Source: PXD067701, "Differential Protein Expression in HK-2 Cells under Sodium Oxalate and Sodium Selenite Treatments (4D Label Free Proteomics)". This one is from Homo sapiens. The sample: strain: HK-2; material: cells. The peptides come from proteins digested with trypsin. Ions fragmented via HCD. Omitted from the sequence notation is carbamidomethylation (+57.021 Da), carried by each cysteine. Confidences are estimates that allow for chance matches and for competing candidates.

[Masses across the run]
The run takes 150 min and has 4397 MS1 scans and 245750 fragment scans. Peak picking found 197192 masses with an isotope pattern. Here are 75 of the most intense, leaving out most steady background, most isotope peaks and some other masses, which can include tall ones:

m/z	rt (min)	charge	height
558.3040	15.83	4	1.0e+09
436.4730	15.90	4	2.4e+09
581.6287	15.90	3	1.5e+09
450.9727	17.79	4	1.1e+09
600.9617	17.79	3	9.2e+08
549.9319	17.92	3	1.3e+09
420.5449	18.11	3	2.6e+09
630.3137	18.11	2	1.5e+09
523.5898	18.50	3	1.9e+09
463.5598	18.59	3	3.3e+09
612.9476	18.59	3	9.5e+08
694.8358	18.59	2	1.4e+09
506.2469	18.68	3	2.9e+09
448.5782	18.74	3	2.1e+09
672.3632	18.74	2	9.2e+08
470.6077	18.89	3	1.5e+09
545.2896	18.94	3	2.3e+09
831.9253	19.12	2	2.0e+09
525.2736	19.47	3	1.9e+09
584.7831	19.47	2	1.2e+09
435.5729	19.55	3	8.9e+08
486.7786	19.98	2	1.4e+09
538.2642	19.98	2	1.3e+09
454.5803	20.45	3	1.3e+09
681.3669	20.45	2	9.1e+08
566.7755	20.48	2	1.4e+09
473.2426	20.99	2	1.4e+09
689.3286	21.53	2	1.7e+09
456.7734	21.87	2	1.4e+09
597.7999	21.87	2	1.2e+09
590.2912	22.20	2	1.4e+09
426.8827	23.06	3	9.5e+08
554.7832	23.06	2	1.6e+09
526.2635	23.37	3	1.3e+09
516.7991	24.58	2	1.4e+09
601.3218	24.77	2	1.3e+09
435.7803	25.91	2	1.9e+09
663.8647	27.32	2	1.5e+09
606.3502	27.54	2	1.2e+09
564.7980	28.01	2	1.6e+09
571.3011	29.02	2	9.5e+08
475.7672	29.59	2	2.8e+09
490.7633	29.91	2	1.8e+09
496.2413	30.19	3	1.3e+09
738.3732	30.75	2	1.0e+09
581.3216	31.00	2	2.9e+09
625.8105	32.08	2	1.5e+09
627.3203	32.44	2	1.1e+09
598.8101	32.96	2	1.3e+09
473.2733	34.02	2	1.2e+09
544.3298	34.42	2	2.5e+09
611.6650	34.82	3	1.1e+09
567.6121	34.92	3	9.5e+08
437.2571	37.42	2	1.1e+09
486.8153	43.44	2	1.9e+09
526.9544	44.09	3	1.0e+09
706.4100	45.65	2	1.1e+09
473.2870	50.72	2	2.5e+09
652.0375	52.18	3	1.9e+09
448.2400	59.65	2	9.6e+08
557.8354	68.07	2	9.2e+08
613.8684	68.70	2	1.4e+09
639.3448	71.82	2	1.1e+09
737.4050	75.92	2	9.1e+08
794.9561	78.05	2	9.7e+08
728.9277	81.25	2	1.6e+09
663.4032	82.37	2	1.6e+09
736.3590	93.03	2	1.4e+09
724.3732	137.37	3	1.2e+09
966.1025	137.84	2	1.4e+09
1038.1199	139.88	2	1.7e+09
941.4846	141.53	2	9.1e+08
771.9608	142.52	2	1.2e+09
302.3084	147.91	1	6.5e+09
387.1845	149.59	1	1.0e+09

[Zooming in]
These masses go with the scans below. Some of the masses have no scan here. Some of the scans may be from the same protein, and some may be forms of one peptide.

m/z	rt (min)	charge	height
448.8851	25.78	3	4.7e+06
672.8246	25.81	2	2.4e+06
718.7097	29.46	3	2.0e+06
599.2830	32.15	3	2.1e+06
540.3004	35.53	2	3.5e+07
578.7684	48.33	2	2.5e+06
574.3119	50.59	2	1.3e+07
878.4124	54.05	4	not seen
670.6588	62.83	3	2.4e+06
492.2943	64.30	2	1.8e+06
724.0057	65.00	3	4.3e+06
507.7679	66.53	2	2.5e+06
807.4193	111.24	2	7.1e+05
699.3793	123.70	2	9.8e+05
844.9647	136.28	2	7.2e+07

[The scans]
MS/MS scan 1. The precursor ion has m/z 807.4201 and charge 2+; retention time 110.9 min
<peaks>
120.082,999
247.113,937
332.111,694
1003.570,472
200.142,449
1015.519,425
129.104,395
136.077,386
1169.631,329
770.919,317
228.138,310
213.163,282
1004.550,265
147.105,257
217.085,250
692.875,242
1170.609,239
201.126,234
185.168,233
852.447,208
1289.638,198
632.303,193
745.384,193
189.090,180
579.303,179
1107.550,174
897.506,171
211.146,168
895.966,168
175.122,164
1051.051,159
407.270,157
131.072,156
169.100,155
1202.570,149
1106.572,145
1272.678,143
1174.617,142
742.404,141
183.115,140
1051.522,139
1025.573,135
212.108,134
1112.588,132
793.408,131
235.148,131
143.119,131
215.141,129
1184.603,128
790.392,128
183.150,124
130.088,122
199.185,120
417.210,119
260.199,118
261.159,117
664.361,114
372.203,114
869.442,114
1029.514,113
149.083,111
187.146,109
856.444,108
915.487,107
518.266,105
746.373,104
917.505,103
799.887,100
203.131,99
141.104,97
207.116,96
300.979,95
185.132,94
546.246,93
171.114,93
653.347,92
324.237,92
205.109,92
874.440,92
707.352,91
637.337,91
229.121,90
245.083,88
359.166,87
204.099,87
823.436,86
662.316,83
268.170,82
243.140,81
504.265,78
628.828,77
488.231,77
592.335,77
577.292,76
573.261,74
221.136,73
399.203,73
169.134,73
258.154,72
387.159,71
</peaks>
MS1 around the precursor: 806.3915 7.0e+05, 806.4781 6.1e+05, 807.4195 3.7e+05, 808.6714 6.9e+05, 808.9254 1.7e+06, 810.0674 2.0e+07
Assigned peaks: 260.199 [y2]; 407.270 [y3]; 897.506 [y7]; 1025.573 [y8]; 1112.588 [y9]; 1169.631 [y10]; 217.085 [b2]; 332.111 [b3]; 129.104 [y1-H2O]; 130.088 [y1-NH3]; 189.090 [a2]; 120.082 [imm(F)]
ID: SEDLGSQFTEIFIK (prob. 0.99)
Source protein: General vesicular transport factor p115 (USO1, O60763)

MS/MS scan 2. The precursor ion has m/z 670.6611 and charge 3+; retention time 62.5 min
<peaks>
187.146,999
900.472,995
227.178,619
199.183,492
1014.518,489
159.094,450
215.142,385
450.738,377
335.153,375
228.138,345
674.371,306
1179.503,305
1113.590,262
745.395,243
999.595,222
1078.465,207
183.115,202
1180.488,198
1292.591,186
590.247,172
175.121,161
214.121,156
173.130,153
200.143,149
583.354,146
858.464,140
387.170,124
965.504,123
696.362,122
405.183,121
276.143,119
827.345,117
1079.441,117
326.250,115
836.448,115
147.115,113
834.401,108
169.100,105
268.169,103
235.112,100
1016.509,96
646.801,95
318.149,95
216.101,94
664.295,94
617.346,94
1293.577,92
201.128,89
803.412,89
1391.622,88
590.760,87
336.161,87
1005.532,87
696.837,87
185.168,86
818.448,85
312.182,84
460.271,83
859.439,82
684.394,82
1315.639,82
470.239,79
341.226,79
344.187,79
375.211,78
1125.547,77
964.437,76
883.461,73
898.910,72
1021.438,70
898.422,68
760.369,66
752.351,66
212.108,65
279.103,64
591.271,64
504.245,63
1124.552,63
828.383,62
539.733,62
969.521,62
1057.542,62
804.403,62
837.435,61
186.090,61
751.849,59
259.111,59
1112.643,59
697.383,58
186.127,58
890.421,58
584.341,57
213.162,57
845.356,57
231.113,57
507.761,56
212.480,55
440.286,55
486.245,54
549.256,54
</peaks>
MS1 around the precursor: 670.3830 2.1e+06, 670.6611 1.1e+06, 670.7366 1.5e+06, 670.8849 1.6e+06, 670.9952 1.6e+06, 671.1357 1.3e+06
Assigned peaks: 175.121 [y1]; 335.153 [y2]; 549.256 [y4]; 827.345 [y6]; 1021.438 [y8]; 1078.465 [y9]; 539.733 [y9(2+)]; 1179.503 [y10]; 590.247 [y10(2+)]; 1292.591 [y11]; 646.801 [y11(2+)]; 760.369 [y13(2+)]; 898.422 [y15(2+)]; 215.142 [b2]; 344.187 [b3]; 751.849 [y13-NH3(2+)]; 187.146 [a2]; 216.101 [internal TGG]; 375.211 [internal FQV]; 387.170 [internal EFQ-H2O]; 405.183 [internal EFQ]; 752.351 [y13-NH3(2+) iso1]
ID: TLEFQVITGGHYDVDCR (prob. 0.99)
Source protein: Transmembrane emp24 domain-containing protein 7 (TMED7, Q9Y3B3) (or a close relative)

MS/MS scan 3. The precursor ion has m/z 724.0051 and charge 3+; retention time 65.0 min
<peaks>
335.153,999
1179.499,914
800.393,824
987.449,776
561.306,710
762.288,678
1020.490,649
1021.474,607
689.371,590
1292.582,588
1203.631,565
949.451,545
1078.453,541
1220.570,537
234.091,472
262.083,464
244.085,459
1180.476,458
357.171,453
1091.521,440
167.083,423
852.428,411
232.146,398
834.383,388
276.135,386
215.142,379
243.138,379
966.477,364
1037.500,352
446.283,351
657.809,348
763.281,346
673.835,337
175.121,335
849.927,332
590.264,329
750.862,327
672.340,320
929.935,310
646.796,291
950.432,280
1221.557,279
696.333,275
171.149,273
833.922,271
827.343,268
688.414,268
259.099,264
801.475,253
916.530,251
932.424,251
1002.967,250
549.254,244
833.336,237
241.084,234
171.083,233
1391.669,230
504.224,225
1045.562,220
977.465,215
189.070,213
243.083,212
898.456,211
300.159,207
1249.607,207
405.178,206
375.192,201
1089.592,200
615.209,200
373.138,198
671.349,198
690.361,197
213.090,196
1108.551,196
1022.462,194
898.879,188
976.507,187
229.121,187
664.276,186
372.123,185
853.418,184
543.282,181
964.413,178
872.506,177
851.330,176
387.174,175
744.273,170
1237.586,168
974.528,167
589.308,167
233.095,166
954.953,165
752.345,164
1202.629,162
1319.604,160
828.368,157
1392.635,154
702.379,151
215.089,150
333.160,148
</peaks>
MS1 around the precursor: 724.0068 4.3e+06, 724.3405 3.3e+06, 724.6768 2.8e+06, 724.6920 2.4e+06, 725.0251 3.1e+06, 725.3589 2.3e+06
Against scan 2, this peptide measures about 160.03 Da heavier. Shared peaks include scan 2's y1, y2, y4, y6, y9, y10, y11 and y11(2+). Moved by the same mass: that scan's b3 to 504.224 (b4 here).
Assigned peaks: 175.121 [y1]; 335.153 [y2]; 549.254 [y4]; 664.276 [y5]; 827.343 [y6]; 964.413 [y7]; 1078.453 [y9]; 1179.499 [y10]; 590.264 [y10(2+)]; 1292.582 [y11]; 646.796 [y11(2+)]; 1391.669 [y12]; 696.333 [y12(2+)]; 954.953 [y16(2+)]; 262.083 [b2]; 504.224 [b4]; 672.340 [b12(2+)]; 405.178 [y6-H2O(2+)]; 234.091 [a2]
ID: CTLEFQVITGGHYDVDCR (prob. 0.99)
Source protein: Transmembrane emp24 domain-containing protein 7 (TMED7, Q9Y3B3) (or a close relative)

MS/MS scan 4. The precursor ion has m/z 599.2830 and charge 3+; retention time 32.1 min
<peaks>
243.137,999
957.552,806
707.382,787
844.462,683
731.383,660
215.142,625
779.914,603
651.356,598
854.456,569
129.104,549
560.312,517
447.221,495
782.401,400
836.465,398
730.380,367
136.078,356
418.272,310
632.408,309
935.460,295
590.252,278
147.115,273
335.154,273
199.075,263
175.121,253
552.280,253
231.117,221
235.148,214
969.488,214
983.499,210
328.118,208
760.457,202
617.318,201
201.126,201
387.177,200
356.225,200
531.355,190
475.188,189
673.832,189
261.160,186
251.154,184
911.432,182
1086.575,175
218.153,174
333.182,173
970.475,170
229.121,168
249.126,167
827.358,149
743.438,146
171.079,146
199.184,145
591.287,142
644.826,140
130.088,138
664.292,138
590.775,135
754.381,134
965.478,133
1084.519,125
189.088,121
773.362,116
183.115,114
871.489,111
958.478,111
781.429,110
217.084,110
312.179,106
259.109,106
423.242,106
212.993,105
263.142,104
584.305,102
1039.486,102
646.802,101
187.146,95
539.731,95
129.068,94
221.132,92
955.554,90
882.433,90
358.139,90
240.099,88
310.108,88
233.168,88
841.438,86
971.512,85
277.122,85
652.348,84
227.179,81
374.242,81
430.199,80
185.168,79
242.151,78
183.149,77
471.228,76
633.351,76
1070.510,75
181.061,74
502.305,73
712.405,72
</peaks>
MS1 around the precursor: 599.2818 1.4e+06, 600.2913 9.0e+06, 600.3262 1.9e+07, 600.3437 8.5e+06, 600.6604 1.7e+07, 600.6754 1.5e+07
Compared with scan 2, the neutral mass is about 214.13 Da lighter. Recurring here: scan 2's y1, y2, y9(2+), y10(2+) and y11(2+).
Assigned peaks: 175.121 [y1]; 335.154 [y2]; 539.731 [y9(2+)]; 590.252 [y10(2+)]; 646.802 [y11(2+)]; 277.122 [b2]; 969.488 [b9]; 673.832 [b12(2+)]; 217.084 [y3-NH3(2+)]; 259.109 [b2-H2O]; 249.126 [a2]; 136.078 [imm(Y)]
ID: EFQVITGGHYDVDCR (prob. 0.80)
Source protein: Transmembrane emp24 domain-containing protein 7 (TMED7, Q9Y3B3) (or a close relative), if the peptide is right

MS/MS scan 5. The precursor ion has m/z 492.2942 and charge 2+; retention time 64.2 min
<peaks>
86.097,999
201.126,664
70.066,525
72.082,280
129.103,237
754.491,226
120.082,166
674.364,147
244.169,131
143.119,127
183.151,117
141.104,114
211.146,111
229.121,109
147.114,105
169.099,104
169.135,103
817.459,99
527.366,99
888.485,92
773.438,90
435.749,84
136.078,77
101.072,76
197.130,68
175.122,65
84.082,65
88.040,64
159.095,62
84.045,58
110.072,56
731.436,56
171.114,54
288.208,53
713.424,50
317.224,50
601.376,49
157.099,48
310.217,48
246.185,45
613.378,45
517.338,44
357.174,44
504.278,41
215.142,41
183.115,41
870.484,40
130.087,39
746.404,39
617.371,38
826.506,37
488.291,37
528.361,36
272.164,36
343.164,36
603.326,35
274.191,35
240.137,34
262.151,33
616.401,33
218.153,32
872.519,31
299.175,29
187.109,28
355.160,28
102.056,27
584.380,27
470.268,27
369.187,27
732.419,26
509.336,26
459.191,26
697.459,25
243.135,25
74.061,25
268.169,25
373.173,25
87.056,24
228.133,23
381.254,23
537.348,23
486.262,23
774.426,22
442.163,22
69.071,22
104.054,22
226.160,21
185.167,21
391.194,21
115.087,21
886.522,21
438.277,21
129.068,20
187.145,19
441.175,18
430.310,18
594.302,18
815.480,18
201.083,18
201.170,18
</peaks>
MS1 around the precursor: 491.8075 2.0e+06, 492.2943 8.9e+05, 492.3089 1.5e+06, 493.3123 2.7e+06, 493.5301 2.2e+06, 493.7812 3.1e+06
Assigned peaks: 175.122 [y1]; 603.326 [y4]; 674.364 [y5]; 773.438 [y6]; 870.484 [y7]; 435.749 [y7(2+)]; 211.146 [b2]; 310.217 [b3]; 381.254 [b4]; 183.151 [a2]; 268.169 [internal PVA]; 70.066 [imm(P)]; 72.082 [imm(V)]; 84.045 [imm(E-H2O)]; 86.097 [imm(L/I)]; 102.056 [imm(E)]; 159.095 [imm(W)]
ID: LPVAWLER (prob. 0.40)
Source protein: GPI-anchor transamidase component GPAA1 (GPAA1, O43292), if the peptide is right

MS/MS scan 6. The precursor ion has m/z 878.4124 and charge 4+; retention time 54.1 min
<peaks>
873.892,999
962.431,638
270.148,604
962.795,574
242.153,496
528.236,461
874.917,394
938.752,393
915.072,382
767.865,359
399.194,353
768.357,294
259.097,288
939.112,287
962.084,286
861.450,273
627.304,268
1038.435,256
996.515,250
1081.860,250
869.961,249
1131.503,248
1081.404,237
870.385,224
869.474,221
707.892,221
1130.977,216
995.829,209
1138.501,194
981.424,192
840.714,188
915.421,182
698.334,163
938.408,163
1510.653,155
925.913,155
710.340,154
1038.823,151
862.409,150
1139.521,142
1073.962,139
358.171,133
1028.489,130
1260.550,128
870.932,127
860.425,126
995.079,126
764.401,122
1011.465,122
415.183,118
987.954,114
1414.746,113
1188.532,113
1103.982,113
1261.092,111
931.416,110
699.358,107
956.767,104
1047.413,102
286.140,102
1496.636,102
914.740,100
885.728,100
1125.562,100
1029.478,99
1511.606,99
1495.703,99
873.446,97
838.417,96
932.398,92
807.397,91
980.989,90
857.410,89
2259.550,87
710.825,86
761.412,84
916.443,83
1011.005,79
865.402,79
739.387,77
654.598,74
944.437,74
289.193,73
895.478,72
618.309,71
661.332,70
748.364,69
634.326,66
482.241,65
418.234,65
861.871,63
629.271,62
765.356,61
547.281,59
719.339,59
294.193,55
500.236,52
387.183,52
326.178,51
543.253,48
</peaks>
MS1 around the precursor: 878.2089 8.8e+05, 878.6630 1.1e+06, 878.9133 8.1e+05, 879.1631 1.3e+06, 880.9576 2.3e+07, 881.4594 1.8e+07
Assigned peaks: 289.193 [y3]; 418.234 [y4]; 547.281 [y5]; 618.309 [y6]; 710.340 [y14(2+)]; 767.865 [y15(2+)]; 873.892 [y17(2+)]; 987.954 [y19(2+)]; 1073.962 [y21(2+)]; 1130.977 [y22(2+)]; 885.728 [y26(3+)]; 914.740 [y27(3+)]; 938.408 [y28(3+)]; 962.084 [y29(3+)]; 270.148 [b3]; 399.194 [b4]; 528.236 [b5]; 627.304 [b6]; 698.334 [b7]; 931.416 [b19(2+)]; 242.153 [a3]; 500.236 [a5]; 286.140 [internal GVE]; 415.183 [internal GVEE]
ID: [Acetyl]-AGVEEVAASGSHLNGDLDPDDREEGAASTAEEAAK (prob. 0.99)
Source protein: Methionine aminopeptidase 2 (METAP2, P50579)

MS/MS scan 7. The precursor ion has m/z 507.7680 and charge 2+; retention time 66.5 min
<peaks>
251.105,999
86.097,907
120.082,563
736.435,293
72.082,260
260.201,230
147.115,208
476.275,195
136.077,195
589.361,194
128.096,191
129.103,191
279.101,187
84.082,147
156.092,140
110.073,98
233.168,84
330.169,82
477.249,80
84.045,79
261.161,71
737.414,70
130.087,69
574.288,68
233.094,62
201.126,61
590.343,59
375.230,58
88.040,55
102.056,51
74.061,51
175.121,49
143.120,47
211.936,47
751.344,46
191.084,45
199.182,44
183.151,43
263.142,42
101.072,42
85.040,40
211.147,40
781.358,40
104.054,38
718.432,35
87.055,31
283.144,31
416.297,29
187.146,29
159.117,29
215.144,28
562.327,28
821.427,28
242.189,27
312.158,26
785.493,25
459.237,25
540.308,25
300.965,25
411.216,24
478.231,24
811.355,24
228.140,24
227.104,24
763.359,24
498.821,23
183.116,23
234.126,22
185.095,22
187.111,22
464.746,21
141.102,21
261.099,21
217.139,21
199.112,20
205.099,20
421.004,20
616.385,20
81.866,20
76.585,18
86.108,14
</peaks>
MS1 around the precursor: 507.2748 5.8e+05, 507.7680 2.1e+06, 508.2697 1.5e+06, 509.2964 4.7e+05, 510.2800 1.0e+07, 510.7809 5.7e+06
Assigned peaks: 147.115 [y1]; 260.201 [y2]; 375.230 [y3]; 476.275 [y4]; 589.361 [y5]; 736.435 [y6]; 279.101 [b2]; 129.103 [y1-H2O]; 130.087 [y1-NH3]; 242.189 [y2-H2O]; 718.432 [y6-H2O]; 88.040 [a1]; 251.105 [a2]; 187.146 [internal LT-CO]; 215.144 [internal LT]; 312.158 [internal LTD-H2O]; 330.169 [internal LTD]; 74.061 [imm(T)]; 84.082 [imm(K-NH3)]; 86.097 [imm(L/I)]; 120.082 [imm(F)]; 136.077 [imm(Y)]
ID: DYFLTDLK (prob. 0.99)
Source protein: Fructose-2,6-bisphosphatase TIGAR (TIGAR, Q9NQ88)

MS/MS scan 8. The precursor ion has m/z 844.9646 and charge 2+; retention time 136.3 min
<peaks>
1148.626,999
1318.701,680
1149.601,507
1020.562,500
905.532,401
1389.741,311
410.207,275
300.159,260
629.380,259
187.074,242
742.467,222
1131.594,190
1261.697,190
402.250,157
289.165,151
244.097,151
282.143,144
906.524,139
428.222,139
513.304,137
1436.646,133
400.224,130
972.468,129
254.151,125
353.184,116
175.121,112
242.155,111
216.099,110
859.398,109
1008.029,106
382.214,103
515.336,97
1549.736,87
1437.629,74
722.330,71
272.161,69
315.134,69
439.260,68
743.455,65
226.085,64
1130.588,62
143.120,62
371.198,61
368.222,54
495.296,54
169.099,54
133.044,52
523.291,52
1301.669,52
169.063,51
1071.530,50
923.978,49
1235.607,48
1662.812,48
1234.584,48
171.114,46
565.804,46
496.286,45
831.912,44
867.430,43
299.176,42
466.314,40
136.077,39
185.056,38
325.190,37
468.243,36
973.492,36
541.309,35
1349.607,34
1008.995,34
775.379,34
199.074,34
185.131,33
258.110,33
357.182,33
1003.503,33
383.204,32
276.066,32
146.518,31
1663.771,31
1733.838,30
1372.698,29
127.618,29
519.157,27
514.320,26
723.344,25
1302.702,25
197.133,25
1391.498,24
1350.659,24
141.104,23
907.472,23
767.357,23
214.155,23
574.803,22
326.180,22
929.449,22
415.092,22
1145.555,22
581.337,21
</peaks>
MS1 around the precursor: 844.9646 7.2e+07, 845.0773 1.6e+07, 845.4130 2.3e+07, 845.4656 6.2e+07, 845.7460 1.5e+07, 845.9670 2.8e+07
Assigned peaks: -
ID: unassigned

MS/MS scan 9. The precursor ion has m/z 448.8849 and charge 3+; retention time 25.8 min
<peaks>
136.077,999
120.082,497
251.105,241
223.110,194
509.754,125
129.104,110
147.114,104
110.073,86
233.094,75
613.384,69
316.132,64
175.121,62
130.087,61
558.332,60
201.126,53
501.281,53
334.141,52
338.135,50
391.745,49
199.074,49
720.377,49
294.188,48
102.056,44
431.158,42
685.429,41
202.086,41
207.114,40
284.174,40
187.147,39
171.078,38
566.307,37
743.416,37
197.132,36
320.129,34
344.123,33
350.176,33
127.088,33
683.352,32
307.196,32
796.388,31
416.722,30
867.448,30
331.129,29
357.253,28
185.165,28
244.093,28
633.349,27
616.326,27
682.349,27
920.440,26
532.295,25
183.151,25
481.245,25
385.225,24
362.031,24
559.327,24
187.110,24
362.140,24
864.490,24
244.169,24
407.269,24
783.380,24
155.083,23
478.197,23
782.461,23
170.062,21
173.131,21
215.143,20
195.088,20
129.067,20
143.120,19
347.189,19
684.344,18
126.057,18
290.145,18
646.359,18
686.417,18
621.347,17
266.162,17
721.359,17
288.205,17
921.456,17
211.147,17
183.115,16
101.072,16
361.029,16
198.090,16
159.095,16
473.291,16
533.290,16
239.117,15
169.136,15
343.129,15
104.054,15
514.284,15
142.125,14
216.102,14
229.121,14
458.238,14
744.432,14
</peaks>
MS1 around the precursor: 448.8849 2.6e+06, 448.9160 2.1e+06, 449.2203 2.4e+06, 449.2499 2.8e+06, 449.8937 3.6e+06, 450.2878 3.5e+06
Assigned peaks: 147.114 [y1]; 284.174 [y2]; 385.225 [y3]; 532.295 [y4]; 633.349 [y5]; 720.377 [y6]; 867.448 [y7]; 478.197 [b4]; 129.104 [y1-H2O]; 130.087 [y1-NH3]; 266.162 [y2-H2O]; 514.284 [y4-H2O]; 207.114 [a2]; 102.056 [imm(E)]; 110.073 [imm(H)]; 120.082 [imm(F)]
ID: FSNEFSTFTHK (prob. 0.90)
Source protein: Transmembrane emp24 domain-containing protein 7 (TMED7, Q9Y3B3) (or a close relative)

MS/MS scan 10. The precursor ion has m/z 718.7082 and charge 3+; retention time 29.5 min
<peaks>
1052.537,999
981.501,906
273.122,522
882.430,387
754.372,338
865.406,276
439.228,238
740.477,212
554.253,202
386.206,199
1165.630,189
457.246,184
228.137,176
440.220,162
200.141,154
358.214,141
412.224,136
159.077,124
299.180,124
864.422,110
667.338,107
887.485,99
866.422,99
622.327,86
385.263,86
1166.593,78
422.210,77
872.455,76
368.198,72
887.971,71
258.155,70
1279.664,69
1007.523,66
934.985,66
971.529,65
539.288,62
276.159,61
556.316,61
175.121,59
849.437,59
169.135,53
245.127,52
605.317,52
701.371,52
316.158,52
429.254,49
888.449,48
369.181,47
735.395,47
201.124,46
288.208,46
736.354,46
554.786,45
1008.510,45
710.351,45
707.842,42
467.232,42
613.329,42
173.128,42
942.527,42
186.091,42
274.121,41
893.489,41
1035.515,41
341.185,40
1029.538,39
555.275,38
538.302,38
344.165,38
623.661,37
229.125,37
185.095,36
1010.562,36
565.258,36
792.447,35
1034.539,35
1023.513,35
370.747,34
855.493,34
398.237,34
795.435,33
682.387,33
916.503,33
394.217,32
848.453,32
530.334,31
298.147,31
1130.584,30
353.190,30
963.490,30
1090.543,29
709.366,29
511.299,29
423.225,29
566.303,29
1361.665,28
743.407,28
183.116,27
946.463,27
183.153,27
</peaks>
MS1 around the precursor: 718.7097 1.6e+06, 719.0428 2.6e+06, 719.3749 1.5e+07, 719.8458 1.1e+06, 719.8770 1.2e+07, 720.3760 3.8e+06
Assigned peaks: 175.121 [y1]; 288.208 [y2]; 530.334 [y4]; 740.477 [y6]; 370.747 [y6(2+)]; 855.493 [y7]; 942.527 [y8]; 1029.538 [y9]; 1130.584 [y10]; 934.985 [y16(2+)]; 423.225 [b3]; 736.354 [y13-NH3(2+)]; 981.501 [b17-H2O(2+)]; 258.155 [a2]
ID: VWHDKDKDTSSDPLLELR (prob. 0.99)
Source protein: WD repeat-containing protein 74 (WDR74, Q6RFH5)

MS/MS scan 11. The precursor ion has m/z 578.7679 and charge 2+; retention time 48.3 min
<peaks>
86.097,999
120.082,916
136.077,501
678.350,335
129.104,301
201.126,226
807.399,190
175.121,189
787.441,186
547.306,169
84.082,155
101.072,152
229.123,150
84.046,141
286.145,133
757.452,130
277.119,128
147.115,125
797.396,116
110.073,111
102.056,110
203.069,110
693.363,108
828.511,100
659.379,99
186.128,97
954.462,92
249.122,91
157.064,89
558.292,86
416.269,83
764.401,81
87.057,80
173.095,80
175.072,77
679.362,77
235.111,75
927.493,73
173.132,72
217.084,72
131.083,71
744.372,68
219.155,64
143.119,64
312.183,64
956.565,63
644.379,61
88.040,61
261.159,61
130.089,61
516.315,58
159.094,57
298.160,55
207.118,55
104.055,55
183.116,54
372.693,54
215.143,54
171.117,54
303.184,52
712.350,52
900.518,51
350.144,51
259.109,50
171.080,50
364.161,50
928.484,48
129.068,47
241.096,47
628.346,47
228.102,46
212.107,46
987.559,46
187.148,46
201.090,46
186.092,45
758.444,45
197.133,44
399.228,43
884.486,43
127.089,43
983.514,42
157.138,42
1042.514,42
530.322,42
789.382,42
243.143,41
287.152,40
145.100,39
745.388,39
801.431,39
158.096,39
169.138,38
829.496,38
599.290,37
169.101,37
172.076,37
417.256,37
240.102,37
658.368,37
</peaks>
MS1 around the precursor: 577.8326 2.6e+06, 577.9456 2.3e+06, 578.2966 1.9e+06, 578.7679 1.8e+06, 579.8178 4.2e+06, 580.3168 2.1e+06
Assigned peaks: 175.121 [y1]; 303.184 [y2]; 416.269 [y3]; 547.306 [y4]; 678.350 [y5]; 807.399 [y6]; 954.462 [y7]; 203.069 [b2]; 350.144 [b3]; 158.096 [y1-NH3]; 789.382 [y6-H2O]; 175.072 [a2]; 84.046 [imm(E-H2O)]; 86.097 [imm(L/I)]; 88.040 [imm(D)]; 101.072 [imm(Q)]; 102.056 [imm(E)]; 104.055 [imm(M)]; 120.082 [imm(F)]
ID: SDFEMMLQR (prob. 0.99)
Source protein: Protein IWS1 homolog (IWS1, Q96ST2)

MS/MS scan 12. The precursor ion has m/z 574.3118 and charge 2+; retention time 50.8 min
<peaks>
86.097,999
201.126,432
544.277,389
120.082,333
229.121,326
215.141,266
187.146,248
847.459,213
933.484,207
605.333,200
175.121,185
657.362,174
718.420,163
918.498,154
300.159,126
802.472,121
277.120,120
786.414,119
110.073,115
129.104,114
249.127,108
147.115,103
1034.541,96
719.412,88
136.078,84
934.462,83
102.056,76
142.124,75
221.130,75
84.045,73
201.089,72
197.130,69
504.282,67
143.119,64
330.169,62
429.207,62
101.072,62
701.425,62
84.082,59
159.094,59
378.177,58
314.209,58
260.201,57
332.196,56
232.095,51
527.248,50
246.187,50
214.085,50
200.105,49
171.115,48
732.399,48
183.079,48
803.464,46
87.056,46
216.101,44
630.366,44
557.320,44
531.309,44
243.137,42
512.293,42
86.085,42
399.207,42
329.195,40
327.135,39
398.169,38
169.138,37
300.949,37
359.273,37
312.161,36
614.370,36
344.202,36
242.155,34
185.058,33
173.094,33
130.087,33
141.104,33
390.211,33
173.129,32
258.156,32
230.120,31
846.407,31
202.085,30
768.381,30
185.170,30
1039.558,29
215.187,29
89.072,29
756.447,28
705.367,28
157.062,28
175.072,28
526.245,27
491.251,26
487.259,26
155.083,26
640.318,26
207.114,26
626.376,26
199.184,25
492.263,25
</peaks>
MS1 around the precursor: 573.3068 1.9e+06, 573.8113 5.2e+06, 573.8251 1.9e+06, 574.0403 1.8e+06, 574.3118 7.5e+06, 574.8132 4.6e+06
Assigned peaks: 147.115 [y1]; 332.196 [y3]; 544.277 [y5]; 657.362 [y6]; 786.414 [y7]; 933.484 [y8]; 1034.541 [y9]; 215.141 [b2]; 491.251 [b4]; 129.104 [y1-H2O]; 130.087 [y1-NH3]; 201.126 [y2-NH3]; 429.207 [y4-H2O]; 527.248 [y5-NH3]; 768.381 [y7-H2O]; 197.130 [b2-H2O]; 344.202 [b3-H2O]; 187.146 [a2]; 221.130 [internal TF-CO]; 243.137 [internal EL]; 249.127 [internal TF]; 277.120 [internal FE]; 327.135 [internal PDN]; 398.169 [internal PDNA]; 487.259 [internal FELP]; 84.045 [imm(E-H2O)]; 84.082 [imm(K-NH3)]; 86.097 [imm(L/I)]; 87.056 [imm(N)]; 102.056 [imm(E)]; 120.082 [imm(F)]
ID: ITFELPDNAK (prob. 0.85); LTFELPDNAK (prob. 0.10)
Leucine and isoleucine cannot be told apart here.
Source protein: Transmembrane emp24 domain-containing protein 7 (TMED7, Q9Y3B3) (or a close relative)

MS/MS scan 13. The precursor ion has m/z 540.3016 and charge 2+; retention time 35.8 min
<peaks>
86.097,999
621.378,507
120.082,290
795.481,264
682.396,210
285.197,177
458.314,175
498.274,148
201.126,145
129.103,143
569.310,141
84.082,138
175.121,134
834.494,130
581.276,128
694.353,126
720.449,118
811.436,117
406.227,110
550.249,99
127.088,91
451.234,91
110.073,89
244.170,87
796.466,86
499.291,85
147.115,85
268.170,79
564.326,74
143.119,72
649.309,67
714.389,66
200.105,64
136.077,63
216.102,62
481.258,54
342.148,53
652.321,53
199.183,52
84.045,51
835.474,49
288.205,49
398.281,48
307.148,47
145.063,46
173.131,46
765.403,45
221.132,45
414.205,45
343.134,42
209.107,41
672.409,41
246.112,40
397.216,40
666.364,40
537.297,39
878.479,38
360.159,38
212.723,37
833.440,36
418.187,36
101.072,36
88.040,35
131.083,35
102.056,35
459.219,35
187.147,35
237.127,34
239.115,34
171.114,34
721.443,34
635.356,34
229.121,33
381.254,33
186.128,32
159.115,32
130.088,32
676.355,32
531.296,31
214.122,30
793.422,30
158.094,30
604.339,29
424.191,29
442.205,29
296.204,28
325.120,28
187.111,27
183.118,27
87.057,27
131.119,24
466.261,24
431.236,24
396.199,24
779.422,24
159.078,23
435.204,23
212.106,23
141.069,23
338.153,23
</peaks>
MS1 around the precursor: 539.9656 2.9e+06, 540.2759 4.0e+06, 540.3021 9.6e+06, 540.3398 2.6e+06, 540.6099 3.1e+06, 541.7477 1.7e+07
Assigned peaks: 175.121 [y1]; 288.205 [y2]; 458.314 [y4]; 621.378 [y5]; 720.449 [y6]; 834.494 [y7]; 145.063 [b2]; 246.112 [b3]; 360.159 [b4]; 158.094 [y1-NH3]; 342.148 [b4-H2O]; 531.296 [precursor-H2O(2+)]; 86.097 [imm(L/I)]; 87.057 [imm(N)]; 136.077 [imm(Y)]
ID: SGTNVYGILR (prob. 0.99)
Source protein: GPI-anchor transamidase component GPAA1 (GPAA1, O43292)

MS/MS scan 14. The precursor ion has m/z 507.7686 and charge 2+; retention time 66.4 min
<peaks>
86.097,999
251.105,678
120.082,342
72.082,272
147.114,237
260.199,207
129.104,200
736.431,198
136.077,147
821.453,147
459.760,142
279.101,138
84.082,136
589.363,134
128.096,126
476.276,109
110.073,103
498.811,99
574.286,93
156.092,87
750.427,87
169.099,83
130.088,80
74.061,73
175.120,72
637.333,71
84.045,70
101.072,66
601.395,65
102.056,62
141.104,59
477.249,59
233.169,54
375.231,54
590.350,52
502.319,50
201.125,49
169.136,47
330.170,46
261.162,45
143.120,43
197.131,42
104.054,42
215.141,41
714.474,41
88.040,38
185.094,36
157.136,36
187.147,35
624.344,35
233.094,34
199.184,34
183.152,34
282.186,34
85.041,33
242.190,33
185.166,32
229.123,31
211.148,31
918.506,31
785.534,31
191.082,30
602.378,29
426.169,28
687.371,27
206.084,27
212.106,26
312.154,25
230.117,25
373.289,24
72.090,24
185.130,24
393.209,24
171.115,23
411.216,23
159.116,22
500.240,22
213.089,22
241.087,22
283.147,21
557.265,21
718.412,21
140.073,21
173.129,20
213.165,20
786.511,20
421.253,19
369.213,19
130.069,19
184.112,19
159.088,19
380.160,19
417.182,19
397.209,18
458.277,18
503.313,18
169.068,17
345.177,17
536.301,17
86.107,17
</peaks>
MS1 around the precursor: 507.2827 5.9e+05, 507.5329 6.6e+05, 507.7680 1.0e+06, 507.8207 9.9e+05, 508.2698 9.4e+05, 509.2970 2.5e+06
The same precursor as scan 7 and at about the same time. The peaks in common include scan 7's b2, y1, y2, y3, y4, y5 and y6.
Assigned peaks: 147.114 [y1]; 260.199 [y2]; 375.231 [y3]; 476.276 [y4]; 589.363 [y5]; 736.431 [y6]; 279.101 [b2]; 426.169 [b3]; 129.104 [y1-H2O]; 130.088 [y1-NH3]; 242.190 [y2-H2O]; 88.040 [a1]; 251.105 [a2]; 187.147 [internal LT-CO]; 197.131 [internal LT-H2O]; 201.125 [internal DL-CO]; 215.141 [internal LT]; 229.123 [internal DL]; 233.169 [internal FL-CO]; 261.162 [internal FL]; 330.170 [internal LTD]; 74.061 [imm(T)]; 84.082 [imm(K-NH3)]; 86.097 [imm(L/I)]; 120.082 [imm(F)]; 136.077 [imm(Y)]
ID: DYFLTDLK (prob. 0.99)
Source protein: Fructose-2,6-bisphosphatase TIGAR (TIGAR, Q9NQ88)

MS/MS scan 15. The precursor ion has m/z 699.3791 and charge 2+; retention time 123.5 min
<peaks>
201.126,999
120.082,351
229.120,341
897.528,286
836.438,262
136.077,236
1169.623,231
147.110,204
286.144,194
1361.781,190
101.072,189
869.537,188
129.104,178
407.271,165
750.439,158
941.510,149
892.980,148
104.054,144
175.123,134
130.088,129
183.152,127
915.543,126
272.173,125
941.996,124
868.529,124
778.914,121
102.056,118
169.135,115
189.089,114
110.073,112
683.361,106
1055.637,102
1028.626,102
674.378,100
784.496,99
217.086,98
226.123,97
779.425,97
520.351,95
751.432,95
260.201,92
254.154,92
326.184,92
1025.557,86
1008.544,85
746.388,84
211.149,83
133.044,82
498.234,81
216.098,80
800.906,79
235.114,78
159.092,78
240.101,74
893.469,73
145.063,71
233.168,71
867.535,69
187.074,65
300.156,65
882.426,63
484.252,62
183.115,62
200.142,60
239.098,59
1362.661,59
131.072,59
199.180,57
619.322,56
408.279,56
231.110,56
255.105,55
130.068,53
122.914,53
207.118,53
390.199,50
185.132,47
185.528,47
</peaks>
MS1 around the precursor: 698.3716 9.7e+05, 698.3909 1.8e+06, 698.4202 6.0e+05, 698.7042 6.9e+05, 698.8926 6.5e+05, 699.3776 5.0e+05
Compared with scan 1, the neutral mass is about 216.08 Da lighter. Shared peaks include that scan's y2, y3, y8 and y10.
Assigned peaks: 147.110 [y1]; 260.201 [y2]; 407.271 [y3]; 520.351 [y4]; 750.439 [y6]; 1025.557 [y8]; 1169.623 [y10]; 229.120 [b2]; 286.144 [b3]; 129.104 [y1-H2O]; 130.088 [y1-NH3]; 1008.544 [y8-NH3]; 201.126 [a2]; 101.072 [imm(Q)]; 102.056 [imm(E)]; 120.082 [imm(F)]
ID: DLGSQFTEIFIK (prob. 0.99)
Source protein: General vesicular transport factor p115 (USO1, O60763)

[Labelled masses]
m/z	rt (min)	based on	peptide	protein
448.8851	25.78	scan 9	FSNEFSTFTHK	TMED7 (or a close relative)
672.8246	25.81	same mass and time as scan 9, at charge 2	FSNEFSTFTHK	TMED7 (or a close relative)
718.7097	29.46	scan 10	VWHDKDKDTSSDPLLELR	WDR74
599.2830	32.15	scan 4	EFQVITGGHYDVDCR (uncertain)	TMED7 (or a close relative), if the peptide is right
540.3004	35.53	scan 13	SGTNVYGILR	GPAA1
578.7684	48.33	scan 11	SDFEMMLQR	IWS1
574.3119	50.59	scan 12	ITFELPDNAK	TMED7 (or a close relative)
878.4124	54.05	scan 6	[Acetyl]-AGVEEVAASGSHLNGDLDPDDREEGAASTAEEAAK	METAP2
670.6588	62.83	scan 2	TLEFQVITGGHYDVDCR	TMED7 (or a close relative)
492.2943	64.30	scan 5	LPVAWLER (only a guess)	GPAA1, if the peptide is right
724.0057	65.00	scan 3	CTLEFQVITGGHYDVDCR	TMED7 (or a close relative)
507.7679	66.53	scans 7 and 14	DYFLTDLK	TIGAR
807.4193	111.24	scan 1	SEDLGSQFTEIFIK	USO1
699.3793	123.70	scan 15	DLGSQFTEIFIK	USO1
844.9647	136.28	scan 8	unknown	-

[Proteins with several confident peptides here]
- Scans 1 and 15: 2 peptides of General vesicular transport factor p115 (USO1, O60763). These scans cover residues 106-119 of its 962 residues.
- Scans 2, 3, 9 and 12: 4 peptides of Transmembrane emp24 domain-containing protein 7 (TMED7, Q9Y3B3). These scans cover residues 37-46, 59-76 and 110-120 of its 224 residues. Each could also come from a close relative. Scan 4 may belong here too.